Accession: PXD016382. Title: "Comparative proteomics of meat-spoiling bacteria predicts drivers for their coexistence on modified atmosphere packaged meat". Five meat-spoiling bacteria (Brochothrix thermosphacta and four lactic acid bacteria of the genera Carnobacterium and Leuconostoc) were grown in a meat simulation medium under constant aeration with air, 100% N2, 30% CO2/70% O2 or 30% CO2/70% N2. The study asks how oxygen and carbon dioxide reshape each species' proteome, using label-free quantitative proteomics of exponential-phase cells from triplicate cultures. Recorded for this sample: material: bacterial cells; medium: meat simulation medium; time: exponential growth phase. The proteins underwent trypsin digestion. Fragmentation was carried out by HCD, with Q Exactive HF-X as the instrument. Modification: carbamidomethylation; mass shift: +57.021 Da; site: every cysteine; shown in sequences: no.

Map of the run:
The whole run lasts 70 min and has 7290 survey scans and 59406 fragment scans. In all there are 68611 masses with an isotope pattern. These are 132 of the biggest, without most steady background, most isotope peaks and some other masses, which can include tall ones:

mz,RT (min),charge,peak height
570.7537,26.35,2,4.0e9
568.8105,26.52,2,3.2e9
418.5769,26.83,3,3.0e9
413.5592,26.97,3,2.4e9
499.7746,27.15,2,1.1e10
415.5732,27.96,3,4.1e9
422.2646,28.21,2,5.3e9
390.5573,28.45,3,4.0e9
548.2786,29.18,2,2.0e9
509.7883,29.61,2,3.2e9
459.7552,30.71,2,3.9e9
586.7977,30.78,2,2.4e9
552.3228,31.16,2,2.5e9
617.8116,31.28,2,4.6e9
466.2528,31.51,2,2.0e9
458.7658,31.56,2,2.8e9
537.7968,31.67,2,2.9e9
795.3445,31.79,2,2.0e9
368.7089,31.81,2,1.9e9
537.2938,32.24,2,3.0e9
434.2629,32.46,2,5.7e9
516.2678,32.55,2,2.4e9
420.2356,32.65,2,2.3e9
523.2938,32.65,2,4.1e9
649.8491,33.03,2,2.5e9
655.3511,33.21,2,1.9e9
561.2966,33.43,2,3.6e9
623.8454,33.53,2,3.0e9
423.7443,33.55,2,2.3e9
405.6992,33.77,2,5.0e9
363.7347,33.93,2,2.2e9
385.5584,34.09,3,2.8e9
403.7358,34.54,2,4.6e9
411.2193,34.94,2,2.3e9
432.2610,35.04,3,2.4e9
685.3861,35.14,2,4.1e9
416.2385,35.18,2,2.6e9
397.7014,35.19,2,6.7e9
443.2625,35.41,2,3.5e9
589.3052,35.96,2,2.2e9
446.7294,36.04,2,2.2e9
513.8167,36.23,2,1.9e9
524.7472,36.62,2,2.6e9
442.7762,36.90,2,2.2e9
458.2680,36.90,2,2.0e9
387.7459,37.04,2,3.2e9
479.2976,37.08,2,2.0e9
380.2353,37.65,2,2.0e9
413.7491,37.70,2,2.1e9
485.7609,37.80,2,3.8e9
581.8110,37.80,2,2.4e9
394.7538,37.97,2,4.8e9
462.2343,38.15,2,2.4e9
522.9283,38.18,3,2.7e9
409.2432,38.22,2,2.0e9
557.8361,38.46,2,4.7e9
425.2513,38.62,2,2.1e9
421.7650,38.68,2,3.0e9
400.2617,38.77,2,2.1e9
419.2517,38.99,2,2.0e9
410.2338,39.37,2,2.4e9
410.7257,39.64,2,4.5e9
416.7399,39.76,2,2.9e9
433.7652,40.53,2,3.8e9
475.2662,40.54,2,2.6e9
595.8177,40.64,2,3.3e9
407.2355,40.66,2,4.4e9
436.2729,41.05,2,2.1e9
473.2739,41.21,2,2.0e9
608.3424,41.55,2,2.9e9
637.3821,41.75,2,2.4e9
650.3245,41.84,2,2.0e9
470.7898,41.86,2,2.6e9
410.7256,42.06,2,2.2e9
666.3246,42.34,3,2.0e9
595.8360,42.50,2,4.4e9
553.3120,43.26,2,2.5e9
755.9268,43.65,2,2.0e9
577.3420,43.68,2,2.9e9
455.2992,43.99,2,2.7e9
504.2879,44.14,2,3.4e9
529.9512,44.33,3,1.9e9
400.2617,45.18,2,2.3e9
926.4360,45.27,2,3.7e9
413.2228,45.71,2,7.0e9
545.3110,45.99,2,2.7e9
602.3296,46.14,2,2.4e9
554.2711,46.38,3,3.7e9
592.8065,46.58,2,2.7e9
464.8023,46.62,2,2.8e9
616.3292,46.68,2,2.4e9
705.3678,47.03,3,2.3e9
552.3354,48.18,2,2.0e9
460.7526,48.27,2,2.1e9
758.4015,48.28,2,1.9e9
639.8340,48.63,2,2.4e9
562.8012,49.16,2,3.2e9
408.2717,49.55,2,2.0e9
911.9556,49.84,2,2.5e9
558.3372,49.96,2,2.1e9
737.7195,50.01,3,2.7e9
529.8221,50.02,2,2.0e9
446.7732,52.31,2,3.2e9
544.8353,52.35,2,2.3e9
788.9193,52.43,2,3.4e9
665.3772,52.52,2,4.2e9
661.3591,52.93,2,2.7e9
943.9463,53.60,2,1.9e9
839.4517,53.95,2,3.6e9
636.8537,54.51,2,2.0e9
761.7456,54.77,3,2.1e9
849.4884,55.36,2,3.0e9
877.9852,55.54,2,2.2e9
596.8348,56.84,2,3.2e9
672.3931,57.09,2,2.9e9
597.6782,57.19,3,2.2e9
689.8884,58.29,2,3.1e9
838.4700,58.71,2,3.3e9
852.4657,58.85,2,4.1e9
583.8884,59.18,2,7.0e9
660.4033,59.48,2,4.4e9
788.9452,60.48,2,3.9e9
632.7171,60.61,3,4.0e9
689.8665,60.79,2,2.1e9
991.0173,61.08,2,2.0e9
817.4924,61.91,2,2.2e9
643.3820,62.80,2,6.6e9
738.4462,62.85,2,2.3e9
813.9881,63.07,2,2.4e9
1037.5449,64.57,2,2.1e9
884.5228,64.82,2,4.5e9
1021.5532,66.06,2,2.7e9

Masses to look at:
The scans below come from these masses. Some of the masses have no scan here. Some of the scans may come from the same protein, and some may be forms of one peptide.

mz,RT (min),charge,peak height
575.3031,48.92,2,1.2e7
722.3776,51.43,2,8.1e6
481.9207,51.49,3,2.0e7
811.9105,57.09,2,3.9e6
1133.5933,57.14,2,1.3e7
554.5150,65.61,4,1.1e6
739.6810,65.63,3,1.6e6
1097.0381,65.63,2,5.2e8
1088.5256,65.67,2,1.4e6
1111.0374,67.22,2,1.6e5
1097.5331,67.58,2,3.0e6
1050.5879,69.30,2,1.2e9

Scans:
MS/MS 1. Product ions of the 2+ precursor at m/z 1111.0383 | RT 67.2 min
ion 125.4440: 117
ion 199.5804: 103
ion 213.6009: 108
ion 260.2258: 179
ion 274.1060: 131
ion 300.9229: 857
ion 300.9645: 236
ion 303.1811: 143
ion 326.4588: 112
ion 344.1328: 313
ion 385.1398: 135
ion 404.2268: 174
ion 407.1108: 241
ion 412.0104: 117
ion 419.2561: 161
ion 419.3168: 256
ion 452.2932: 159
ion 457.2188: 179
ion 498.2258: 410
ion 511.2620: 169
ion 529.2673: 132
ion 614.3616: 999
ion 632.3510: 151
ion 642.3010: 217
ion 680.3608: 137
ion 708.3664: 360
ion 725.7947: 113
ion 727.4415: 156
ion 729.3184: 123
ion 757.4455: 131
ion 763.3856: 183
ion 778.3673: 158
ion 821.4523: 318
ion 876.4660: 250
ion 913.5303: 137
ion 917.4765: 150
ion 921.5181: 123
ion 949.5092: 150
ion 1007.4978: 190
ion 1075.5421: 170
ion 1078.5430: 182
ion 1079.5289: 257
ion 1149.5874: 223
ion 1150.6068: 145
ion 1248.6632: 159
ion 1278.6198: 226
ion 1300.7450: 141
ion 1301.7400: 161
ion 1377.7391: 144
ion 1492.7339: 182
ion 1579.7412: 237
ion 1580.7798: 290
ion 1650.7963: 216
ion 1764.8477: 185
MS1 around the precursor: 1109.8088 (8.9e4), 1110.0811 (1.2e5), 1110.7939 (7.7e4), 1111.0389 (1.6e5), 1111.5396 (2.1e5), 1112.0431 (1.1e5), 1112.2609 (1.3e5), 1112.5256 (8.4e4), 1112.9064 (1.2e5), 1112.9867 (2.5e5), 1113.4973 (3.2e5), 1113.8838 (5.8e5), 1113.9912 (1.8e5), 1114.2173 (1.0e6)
Suggested sequence: MPDLNASS(fo)VEAAMLMVEGTAR
ID confidence: 0.85
Source protein: Large ribosomal subunit protein uL11 (rplK, A0A1D2L494)
Explained peaks: internal ASS(fo) (274.11), b3+ (344.13), y4+ (404.23), b4+ (457.22), y6+ (632.35), b6+ (642.30), y13-H2O++ (680.36), b7+ (729.32), y7+ (763.39), y8+ (876.47), y9+ (1007.50), y10+ (1078.54), y11+ (1149.59), y12+ (1278.62), y14+ (1492.73), y15+ (1579.74), y16+ (1650.80), y17+ (1764.85)

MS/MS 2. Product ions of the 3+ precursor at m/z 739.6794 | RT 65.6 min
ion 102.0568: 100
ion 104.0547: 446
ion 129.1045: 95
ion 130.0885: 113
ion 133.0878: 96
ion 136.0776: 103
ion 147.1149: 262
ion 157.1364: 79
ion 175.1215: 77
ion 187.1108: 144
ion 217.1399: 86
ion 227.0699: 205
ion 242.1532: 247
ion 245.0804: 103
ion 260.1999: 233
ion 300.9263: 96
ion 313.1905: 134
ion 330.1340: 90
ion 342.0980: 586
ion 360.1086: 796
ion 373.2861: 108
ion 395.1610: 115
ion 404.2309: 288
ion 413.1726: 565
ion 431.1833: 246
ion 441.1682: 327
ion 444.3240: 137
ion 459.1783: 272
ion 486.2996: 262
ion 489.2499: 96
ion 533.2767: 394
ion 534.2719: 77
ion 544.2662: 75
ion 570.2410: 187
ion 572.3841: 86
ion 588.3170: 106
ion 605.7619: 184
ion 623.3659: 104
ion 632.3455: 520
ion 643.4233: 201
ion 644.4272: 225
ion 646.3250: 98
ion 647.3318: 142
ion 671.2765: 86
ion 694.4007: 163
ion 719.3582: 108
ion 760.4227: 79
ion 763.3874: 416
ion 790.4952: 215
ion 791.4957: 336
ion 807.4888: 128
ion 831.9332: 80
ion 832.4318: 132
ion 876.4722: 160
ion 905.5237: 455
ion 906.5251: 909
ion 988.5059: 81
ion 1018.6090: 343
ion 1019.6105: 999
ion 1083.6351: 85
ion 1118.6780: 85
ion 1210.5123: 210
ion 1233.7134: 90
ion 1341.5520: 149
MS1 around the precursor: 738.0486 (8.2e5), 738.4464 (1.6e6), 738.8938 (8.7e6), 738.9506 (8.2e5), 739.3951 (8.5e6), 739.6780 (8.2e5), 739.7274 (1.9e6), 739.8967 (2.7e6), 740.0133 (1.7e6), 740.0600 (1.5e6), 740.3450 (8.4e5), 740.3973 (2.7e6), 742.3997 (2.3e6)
Suggested sequence: MPDLNASSVEAAMLMVEGTAR plus an aluminium ion in place of three protons (+23.958 Da), site not determined
ID confidence: 0.40
Source protein: Large ribosomal subunit protein uL11 (rplK, A0A1D2L494), if the peptide is right
Explained peaks: immonium E (102.06), immonium M (104.05), y1+ (175.12), y4+ (404.23), y5+ (533.28), y6+ (632.35), y7+ (763.39), y8+ (876.47), b12+ (1210.51), b13+ (1341.55)

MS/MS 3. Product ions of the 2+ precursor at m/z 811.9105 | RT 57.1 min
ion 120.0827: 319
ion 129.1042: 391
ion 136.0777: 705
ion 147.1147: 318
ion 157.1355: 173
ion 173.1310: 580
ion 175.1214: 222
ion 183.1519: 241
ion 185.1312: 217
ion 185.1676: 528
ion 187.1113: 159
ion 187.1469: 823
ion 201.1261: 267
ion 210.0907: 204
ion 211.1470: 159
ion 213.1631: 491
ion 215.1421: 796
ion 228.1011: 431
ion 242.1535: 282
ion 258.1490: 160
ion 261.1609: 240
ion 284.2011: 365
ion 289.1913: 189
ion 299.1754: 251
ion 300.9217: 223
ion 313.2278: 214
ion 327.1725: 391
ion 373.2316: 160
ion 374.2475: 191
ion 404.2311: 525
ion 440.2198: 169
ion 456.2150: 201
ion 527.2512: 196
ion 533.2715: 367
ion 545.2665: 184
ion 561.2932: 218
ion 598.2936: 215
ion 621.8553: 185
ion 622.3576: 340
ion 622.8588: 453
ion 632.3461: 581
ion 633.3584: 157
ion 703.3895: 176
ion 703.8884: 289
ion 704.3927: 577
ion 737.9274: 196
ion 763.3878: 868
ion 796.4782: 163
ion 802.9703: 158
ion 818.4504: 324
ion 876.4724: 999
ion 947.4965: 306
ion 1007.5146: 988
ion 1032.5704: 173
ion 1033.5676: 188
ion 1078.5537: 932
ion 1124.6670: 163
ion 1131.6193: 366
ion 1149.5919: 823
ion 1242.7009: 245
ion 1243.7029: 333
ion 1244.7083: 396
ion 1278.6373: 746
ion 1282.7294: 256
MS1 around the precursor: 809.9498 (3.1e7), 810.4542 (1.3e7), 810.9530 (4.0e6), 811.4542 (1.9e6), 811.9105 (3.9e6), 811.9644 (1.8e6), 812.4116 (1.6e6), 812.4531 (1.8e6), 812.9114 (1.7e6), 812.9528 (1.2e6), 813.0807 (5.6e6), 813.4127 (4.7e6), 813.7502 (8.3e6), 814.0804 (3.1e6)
Against scan 1, this peptide measures about 598.26 Da lighter. The peaks in common include that scan's y4+, y6+, y7+, y8+, y9+, y10+, y11+ and y12+.
Suggested sequence: ASSVEAAMLMVEGTAR
ID confidence: 0.99
Source protein: Large ribosomal subunit protein uL11 (rplK, A0A1D2L494)
Explained peaks: y1+ (175.12), b3-H2O+ (228.10), b4-H2O+ (327.17), y4+ (404.23), b5-H2O+ (456.22), b6-H2O+ (527.25), y5+ (533.27), b6+ (545.27), b7-H2O+ (598.29), y6+ (632.35), y7+ (763.39), y8+ (876.47), y9+ (1007.51), y10+ (1078.55), y11+ (1149.59), y12+ (1278.64)

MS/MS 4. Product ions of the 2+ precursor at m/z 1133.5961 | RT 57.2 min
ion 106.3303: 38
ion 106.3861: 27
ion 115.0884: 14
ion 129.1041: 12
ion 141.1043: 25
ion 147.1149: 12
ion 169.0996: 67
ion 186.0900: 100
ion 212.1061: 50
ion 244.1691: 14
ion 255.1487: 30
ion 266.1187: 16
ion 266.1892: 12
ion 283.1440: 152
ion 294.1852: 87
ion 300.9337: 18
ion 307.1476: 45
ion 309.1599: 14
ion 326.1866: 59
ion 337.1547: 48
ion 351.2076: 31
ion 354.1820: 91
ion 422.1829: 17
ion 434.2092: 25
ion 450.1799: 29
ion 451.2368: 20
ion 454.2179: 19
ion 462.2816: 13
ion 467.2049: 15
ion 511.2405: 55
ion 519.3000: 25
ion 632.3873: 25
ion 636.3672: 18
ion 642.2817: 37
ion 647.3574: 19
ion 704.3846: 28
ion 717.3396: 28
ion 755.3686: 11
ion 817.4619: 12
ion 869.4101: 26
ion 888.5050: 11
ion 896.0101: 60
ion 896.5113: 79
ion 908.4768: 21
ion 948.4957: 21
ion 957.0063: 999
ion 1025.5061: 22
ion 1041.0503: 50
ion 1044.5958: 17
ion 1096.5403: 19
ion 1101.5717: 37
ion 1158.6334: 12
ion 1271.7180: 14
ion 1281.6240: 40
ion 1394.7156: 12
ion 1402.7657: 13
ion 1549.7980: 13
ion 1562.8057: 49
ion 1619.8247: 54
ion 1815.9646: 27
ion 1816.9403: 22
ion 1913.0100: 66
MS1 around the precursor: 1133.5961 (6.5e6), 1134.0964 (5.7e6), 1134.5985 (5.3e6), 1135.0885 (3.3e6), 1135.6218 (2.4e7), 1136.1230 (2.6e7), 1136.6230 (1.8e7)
Suggested sequence: ANPAPPVGPALGQAGVNIMGFCK
ID confidence: 0.99
Source protein: Large ribosomal subunit protein uL11 (rplK, A0A1D2L494)
Explained peaks: y1-H2O+ (129.10), internal PA-CO (141.10), y1+ (147.11), internal PA (169.10), b2+ (186.09), internal NP (212.11), a3+ (255.15), b3-NH3+ (266.12), b3+ (283.14), internal PPV (294.19), y2+ (307.15), a4+ (326.19), b4-NH3+ (337.15), internal PPVG (351.21), b4+ (354.18), b5-NH3+ (434.21), b5+ (451.24), y3+ (454.22), y4+ (511.24), internal PAPPVG (519.30), y5+ (642.28), b7+ (647.36), b8+ (704.38), y6+ (755.37), y7+ (869.41), y18++ (908.48), y19-NH3++ (948.50), y19++ (957.01), y9+ (1025.51), y21++ (1041.05), y10+ (1096.54), y12+ (1281.62), y13+ (1394.72), y15+ (1562.81), y16+ (1619.82), y18+ (1815.96), y19+ (1913.01)

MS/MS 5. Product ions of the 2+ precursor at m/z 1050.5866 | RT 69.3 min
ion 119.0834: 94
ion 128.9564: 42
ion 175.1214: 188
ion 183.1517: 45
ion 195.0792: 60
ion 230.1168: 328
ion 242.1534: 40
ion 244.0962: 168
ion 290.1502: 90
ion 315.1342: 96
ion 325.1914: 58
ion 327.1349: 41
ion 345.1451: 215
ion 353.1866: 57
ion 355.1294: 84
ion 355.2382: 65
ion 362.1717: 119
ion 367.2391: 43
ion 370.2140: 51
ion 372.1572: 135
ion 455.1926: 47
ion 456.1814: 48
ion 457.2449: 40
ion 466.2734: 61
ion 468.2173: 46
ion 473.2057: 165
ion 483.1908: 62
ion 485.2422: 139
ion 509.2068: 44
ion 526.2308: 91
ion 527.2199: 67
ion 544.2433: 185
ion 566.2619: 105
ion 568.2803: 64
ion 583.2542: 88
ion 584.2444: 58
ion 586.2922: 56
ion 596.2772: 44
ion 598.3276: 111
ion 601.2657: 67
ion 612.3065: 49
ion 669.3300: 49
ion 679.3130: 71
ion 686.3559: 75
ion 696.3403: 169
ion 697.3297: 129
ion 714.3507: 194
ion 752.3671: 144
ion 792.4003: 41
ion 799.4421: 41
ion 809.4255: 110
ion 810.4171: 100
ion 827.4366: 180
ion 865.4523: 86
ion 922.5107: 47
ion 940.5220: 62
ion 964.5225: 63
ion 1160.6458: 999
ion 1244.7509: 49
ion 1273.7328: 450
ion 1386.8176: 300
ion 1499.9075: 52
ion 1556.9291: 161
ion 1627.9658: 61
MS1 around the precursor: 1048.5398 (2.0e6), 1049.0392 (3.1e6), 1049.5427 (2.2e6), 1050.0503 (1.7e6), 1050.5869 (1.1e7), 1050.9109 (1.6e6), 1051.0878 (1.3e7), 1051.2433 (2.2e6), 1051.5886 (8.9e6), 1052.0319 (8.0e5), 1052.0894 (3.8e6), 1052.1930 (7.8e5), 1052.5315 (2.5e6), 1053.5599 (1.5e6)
Suggested sequence: TQDQAGLIIPVVISVFEDR
ID confidence: 0.99
Source protein: Large ribosomal subunit protein uL11 (rplK, A0A1D2L494)
Explained peaks: y1+ (175.12), b2+ (230.12), internal AGL (242.15), internal QD (244.10), y2+ (290.15), internal DQA (315.13), b3-H2O+ (327.13), b3+ (345.15), internal AGLI (355.24), internal QAGL (370.21), internal QDQ (372.16), b4-H2O+ (455.19), b4-NH3+ (456.18), b4+ (473.21), b5-H2O+ (526.23), b5-NH3+ (527.22), b5+ (544.24), y4+ (566.26), b6-H2O+ (583.25), b6-NH3+ (584.24), b6+ (601.27), a7+ (686.36), b7-H2O+ (696.34), b7-NH3+ (697.33), b7+ (714.35), y6+ (752.37), a8+ (799.44), b8-H2O+ (809.43), b8-NH3+ (810.42), b8+ (827.44), y7+ (865.45), b9-H2O+ (922.51), b9+ (940.52), y8+ (964.52), y10+ (1160.65), y11+ (1273.73), y12+ (1386.82), y13+ (1499.91), y14+ (1556.93), y15+ (1627.97)

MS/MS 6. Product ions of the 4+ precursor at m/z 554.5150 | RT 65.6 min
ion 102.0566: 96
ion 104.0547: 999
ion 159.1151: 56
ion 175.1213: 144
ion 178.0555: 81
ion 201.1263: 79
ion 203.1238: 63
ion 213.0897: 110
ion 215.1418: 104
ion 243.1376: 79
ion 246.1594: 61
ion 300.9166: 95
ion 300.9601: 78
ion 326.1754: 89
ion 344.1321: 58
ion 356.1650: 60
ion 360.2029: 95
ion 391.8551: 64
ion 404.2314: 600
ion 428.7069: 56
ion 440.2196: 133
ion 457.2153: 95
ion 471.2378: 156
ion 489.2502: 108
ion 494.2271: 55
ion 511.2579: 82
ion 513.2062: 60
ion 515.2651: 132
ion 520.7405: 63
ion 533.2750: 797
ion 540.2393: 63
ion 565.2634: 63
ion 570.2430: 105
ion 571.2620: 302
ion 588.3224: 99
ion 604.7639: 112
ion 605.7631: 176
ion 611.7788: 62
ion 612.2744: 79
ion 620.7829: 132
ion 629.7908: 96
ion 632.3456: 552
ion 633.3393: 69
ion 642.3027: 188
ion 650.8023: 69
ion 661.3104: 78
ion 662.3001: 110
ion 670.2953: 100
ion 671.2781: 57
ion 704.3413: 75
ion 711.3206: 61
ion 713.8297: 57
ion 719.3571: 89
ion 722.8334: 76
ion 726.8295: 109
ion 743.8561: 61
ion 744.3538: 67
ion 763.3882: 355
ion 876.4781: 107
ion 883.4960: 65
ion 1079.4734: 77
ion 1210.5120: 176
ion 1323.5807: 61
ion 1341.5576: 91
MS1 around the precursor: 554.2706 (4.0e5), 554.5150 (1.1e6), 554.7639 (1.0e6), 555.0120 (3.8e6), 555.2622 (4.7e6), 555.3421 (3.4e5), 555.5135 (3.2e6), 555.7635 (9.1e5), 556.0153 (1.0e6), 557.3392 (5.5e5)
Relative to scan 1, this peptide measures about 6.03 Da lighter. The peaks in common include that scan's b3+, b4+, b6+, y4+, y6+, y7+ and y8+.
Suggested sequence: MPDLNASSVEAAMLMVEGTAR + a sodium ion in place of a proton (+21.982 Da) (site open)
ID confidence: 0.90
Source protein: Large ribosomal subunit protein uL11 (rplK, A0A1D2L494)
Explained peaks: immonium E (102.06), immonium M (104.05), y1+ (175.12), internal PD (213.09), y2+ (246.16), internal PDL (326.18), b3+ (344.13), y4+ (404.23), internal PDLN (440.22), b4+ (457.22), internal PDLNA (511.26), y5-H2O+ (515.27), y5+ (533.28), b5+ (571.26), y6+ (632.35), b6+ (642.30), b7-H2O+ (711.32), y14++ (743.86), y14++ iso1 (744.35), y7+ (763.39), y8+ (876.48)

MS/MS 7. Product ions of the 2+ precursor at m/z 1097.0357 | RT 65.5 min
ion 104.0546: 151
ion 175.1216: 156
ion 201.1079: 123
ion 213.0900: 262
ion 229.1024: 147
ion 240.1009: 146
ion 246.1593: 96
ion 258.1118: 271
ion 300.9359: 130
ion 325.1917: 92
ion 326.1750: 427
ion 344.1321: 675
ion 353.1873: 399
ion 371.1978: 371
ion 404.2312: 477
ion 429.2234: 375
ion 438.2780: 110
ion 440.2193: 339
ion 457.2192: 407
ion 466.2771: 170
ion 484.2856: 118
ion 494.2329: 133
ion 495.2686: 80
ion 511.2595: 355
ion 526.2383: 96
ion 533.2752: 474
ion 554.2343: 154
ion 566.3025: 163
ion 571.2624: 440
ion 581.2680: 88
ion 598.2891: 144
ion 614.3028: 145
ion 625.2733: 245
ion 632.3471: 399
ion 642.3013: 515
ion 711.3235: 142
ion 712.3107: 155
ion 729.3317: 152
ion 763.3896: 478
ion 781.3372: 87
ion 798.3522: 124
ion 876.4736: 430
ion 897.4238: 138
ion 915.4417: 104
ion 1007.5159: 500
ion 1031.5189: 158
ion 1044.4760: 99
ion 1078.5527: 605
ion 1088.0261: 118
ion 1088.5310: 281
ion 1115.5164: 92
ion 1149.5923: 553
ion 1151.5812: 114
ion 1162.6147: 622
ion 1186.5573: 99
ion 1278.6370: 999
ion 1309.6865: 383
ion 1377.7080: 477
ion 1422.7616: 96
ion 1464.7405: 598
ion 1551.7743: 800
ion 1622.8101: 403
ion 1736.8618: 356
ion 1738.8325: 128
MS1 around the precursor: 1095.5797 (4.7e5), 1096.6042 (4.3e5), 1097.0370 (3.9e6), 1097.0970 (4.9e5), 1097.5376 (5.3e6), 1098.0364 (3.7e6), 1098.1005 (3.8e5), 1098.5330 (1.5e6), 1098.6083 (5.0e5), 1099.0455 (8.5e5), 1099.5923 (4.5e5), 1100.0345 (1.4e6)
Relative to scan 6, this peptide measures about 21.97 Da lighter. The peaks in common include that scan's b6+, y1+, y2+, y4+, y5+, y6+, y7+ and y8+.
Suggested sequence: MPDLNASSVEAAMLMVEGTAR
ID confidence: 0.99
Source protein: Large ribosomal subunit protein uL11 (rplK, A0A1D2L494)
Explained peaks: immonium M (104.05), y1+ (175.12), a2+ (201.11), internal PD (213.09), b2+ (229.10), y2+ (246.16), internal PDL (326.18), b3+ (344.13), internal VEAA (371.20), y4+ (404.23), a4+ (429.22), internal PDLN (440.22), b4+ (457.22), internal PDLNA (511.26), y5+ (533.28), b5-NH3+ (554.23), b5+ (571.26), internal PDLNAS (598.29), a6+ (614.30), b6-NH3+ (625.27), y6+ (632.35), b6+ (642.30), b7-H2O+ (711.32), b7-NH3+ (712.31), b7+ (729.33), y7+ (763.39), b8-H2O+ (798.35), y8+ (876.47), b9-H2O+ (897.42), b9+ (915.44), y9+ (1007.52), y20++ (1031.52), b10+ (1044.48), y10+ (1078.55), precursor-H2O++ (1088.03), precursor-NH3++ (1088.53), b11+ (1115.52), y11+ (1149.59), b12+ (1186.56), y12+ (1278.64), y13+ (1377.71), y14+ (1464.74), y15+ (1551.77), y16+ (1622.81), y17+ (1736.86)

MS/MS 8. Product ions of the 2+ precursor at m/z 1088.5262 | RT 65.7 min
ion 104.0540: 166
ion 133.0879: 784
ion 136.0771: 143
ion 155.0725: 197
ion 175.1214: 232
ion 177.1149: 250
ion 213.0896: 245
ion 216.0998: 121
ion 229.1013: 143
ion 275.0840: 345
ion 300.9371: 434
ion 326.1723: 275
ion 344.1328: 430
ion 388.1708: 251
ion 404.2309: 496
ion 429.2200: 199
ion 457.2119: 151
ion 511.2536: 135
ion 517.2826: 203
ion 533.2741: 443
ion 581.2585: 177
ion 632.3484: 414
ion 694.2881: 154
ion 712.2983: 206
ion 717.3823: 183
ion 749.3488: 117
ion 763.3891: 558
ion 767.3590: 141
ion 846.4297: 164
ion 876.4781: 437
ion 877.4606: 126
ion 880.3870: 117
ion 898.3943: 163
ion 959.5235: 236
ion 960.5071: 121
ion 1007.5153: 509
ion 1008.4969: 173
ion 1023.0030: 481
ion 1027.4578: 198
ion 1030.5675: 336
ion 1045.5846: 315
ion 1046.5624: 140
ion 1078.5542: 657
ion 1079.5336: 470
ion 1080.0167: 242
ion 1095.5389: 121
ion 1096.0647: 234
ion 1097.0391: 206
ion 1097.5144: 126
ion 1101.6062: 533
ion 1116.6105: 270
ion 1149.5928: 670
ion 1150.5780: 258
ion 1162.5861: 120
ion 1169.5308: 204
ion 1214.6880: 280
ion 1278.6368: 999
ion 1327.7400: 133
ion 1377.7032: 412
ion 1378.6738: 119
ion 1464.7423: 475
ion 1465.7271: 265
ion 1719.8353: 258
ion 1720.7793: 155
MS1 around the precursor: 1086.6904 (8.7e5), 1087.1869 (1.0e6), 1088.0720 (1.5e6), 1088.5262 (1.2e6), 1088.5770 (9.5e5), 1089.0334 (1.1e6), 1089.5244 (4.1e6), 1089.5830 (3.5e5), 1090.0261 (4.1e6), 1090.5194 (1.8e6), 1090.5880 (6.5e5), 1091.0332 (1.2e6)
Relative to scan 7, the neutral mass is about 17.02 Da lighter. Shared peaks include scan 7's y7+, y8+, y9+, y10+, y11+, y12+, y13+ and y14+. Shifted by that mass, divided by the ion's charge: that scan's b10+ to 1027.46, b12+ to 1169.53, y17+ to 1719.84, y20++ to 1023.00.
Suggested sequence: MPDLN(-nh3)ASSVEAAMLMVEGTAR
ID confidence: 0.70
Source protein: Large ribosomal subunit protein uL11 (rplK, A0A1D2L494), if the peptide is right
Explained peaks: immonium M (104.05), y1+ (175.12), internal PD (213.09), b2+ (229.10), b3+ (344.13), y4+ (404.23), y5+ (533.27), y6+ (632.35), y7+ (763.39), y8+ (876.48), y9+ (1007.52), y20++ (1023.00), b10+ (1027.46), y10+ (1078.55), precursor-NH3++ (1080.02), y11+ (1149.59), b12+ (1169.53), y12+ (1278.64), y13+ (1377.70), y14+ (1464.74), y17+ (1719.84)

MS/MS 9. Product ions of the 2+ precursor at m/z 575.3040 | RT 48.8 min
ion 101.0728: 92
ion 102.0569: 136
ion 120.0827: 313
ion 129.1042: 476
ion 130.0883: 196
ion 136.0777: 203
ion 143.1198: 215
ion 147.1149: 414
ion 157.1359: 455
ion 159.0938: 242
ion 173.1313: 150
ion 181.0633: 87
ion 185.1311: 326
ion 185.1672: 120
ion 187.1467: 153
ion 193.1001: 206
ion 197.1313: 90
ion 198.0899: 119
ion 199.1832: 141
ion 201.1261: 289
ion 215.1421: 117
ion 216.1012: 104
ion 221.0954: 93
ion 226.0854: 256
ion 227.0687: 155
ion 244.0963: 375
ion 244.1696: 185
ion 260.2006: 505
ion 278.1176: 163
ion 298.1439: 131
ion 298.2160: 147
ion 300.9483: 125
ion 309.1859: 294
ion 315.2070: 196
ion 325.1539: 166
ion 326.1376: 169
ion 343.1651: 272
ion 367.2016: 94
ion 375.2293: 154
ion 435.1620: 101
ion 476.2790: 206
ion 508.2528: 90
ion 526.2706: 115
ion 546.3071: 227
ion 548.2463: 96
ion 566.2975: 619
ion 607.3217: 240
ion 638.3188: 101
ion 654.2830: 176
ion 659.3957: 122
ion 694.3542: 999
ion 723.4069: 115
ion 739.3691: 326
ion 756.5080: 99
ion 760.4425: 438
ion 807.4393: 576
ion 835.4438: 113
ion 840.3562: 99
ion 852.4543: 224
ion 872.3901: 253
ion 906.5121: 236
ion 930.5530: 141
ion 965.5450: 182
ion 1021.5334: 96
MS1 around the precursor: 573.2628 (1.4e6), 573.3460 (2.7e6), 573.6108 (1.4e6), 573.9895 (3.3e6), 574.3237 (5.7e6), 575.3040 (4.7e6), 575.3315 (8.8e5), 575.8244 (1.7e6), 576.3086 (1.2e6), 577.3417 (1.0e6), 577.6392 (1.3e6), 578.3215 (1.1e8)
Suggested sequence: QDVLSMTDLK
ID confidence: 0.99
Source protein: RNA helicase transcriptional accessory protein (tex, A0A1D2LP95)
Explained peaks: a1+ (101.07), y1-H2O+ (129.10), y1-NH3+ (130.09), y1+ (147.11), internal LS-CO (173.13), internal LS (201.13), a2+ (216.10), b2-H2O+ (226.09), b2-NH3+ (227.07), b2+ (244.10), y2+ (260.20), b3-H2O+ (325.15), b3-NH3+ (326.14), b3+ (343.17), y3+ (375.23), internal SMTD (435.16), y4+ (476.28), precursor-H2O++ (566.30), y5+ (607.32), y6+ (694.35), y7+ (807.44), b8-H2O+ (872.39), y8+ (906.51), y9+ (1021.53)

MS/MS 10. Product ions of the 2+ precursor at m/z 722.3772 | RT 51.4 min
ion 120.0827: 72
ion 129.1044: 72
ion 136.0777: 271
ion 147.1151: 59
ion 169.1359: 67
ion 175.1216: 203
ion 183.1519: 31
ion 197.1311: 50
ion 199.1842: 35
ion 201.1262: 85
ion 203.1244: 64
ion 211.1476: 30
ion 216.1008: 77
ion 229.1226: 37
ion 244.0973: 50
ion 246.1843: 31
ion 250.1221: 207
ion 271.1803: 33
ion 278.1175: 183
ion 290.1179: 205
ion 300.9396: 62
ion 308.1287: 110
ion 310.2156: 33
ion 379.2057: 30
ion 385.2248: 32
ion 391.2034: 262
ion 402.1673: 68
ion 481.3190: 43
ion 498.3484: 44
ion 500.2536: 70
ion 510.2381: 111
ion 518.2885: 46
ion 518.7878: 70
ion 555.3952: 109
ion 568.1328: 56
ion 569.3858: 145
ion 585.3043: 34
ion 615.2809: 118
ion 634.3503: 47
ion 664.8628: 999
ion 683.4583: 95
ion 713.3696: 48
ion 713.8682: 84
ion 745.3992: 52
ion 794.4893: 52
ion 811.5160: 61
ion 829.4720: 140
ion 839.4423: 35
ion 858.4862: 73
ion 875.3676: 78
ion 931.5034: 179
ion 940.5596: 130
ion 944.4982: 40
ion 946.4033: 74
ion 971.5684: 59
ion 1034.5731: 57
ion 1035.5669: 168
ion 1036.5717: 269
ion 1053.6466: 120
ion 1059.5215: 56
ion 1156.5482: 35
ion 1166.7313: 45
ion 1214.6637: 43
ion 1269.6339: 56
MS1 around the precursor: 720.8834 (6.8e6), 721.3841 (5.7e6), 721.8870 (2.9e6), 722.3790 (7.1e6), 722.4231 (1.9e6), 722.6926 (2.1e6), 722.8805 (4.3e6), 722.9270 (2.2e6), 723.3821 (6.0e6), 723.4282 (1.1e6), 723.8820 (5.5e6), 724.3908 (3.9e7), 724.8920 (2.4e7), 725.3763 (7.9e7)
Suggested sequence: DLRDDMEAPLLR
ID confidence: 0.99
Source protein: RNA helicase transcriptional accessory protein (tex, A0A1D2LP95)
Explained peaks: y1+ (175.12), a2+ (201.13), b2+ (229.12), y2-NH3+ (271.18), b3+ (385.22), y4-NH3+ (481.32), y4+ (498.35), b4+ (500.25), y5+ (569.39), b5+ (615.28), y11++ (664.86), precursor-H2O++ (713.37), precursor-NH3++ (713.87), y7+ (829.47), b7+ (875.37), y8+ (944.50), b8+ (946.40), y9+ (1059.52), b10+ (1156.55), b11+ (1269.63)

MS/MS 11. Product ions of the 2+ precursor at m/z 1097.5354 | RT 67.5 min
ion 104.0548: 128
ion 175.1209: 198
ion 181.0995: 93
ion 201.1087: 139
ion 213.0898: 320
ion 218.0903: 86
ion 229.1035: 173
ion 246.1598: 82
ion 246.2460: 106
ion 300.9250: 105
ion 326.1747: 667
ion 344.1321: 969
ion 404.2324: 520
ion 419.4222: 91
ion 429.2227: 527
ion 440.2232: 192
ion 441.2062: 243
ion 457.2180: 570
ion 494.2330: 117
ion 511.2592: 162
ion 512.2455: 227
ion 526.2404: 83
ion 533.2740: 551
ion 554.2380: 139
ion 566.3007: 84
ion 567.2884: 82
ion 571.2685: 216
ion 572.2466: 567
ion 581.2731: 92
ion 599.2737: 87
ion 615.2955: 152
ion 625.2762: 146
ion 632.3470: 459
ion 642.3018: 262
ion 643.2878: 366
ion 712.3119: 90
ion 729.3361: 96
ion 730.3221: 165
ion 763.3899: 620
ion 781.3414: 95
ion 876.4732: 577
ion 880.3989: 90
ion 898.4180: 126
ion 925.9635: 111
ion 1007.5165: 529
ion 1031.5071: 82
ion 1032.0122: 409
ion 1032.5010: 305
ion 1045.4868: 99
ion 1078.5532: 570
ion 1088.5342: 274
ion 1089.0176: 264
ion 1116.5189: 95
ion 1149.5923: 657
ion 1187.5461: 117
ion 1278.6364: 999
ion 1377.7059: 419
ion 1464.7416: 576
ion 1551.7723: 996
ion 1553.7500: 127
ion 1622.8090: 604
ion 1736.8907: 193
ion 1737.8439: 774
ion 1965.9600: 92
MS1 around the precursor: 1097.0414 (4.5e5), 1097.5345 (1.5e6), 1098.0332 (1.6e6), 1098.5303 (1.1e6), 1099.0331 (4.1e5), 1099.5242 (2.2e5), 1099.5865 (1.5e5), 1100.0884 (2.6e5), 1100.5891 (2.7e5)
Relative to scan 7, this peptide measures about 1.00 Da heavier. Shared peaks include that scan's y9+, y10+, y11+, y12+, y13+, y14+, y15+ and y16+. Shifted by that mass, divided by the ion's charge: that scan's b6+ to 643.29, b7+ to 730.32, b12+ to 1187.55, y17+ to 1737.84, y20++ to 1032.01.
Suggested sequence: MPDLN(deam)ASSVEAAMLMVEGTAR
ID confidence: 0.98
Source protein: Large ribosomal subunit protein uL11 (rplK, A0A1D2L494)
Explained peaks: immonium M (104.05), y1+ (175.12), a2+ (201.11), internal PD (213.09), b2+ (229.10), y2+ (246.16), internal PDL (326.17), b3+ (344.13), y4+ (404.23), a4+ (429.22), internal PDLN(deam) (441.21), b4+ (457.22), internal PDLN(deam)A (512.25), y5+ (533.27), b5-H2O+ (554.24), y11-H2O++ (566.30), b5+ (572.25), internal PDLN(deam)AS (599.27), b6-H2O+ (625.28), y6+ (632.35), b6+ (643.29), b7-H2O+ (712.31), b7+ (730.32), y7+ (763.39), y8+ (876.47), b9-H2O+ (898.42), y18++ (925.96), y9+ (1007.52), y20++ (1032.01), y10+ (1078.55), precursor-H2O++ (1088.53), precursor-NH3++ (1089.02), y11+ (1149.59), b12+ (1187.55), y12+ (1278.64), y13+ (1377.71), y14+ (1464.74), y15+ (1551.77), y16+ (1622.81), y17+ (1737.84), y19+ (1965.96)

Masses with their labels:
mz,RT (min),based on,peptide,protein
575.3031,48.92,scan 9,QDVLSMTDLK,tex
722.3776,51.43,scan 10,DLRDDMEAPLLR,tex
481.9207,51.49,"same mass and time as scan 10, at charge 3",DLRDDMEAPLLR,tex
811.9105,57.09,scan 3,ASSVEAAMLMVEGTAR,rplK
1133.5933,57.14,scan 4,ANPAPPVGPALGQAGVNIMGFCK,rplK
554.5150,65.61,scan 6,MPDLNASSVEAAMLMVEGTAR with a sodium ion in place of a proton (+21.982 Da) (unlocalised),rplK
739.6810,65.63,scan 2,MPDLNASSVEAAMLMVEGTAR with an aluminium ion in place of three protons (+23.958 Da) (unlocalised) (only a guess),"rplK, if the peptide is right"
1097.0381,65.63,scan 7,MPDLNASSVEAAMLMVEGTAR,rplK
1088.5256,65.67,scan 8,MPDLN(-nh3)ASSVEAAMLMVEGTAR (uncertain),"rplK, if the peptide is right"
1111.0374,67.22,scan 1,MPDLNASS(fo)VEAAMLMVEGTAR,rplK
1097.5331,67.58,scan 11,MPDLN(deam)ASSVEAAMLMVEGTAR,rplK
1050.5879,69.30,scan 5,TQDQAGLIIPVVISVFEDR,rplK

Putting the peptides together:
- Scans 1, 3, 4, 5, 6, 7 and 11: 4 peptides of Large ribosomal subunit protein uL11 (rplK, A0A1D2L494). These scans cover residues 18-40, 46-64 and 113-133 of its 141 residues. Scans 2 and 8 may belong here too.
- Scans 9 and 10: 2 peptides of RNA helicase transcriptional accessory protein (tex, A0A1D2LP95). These scans cover residues 623-644 of its 721 residues.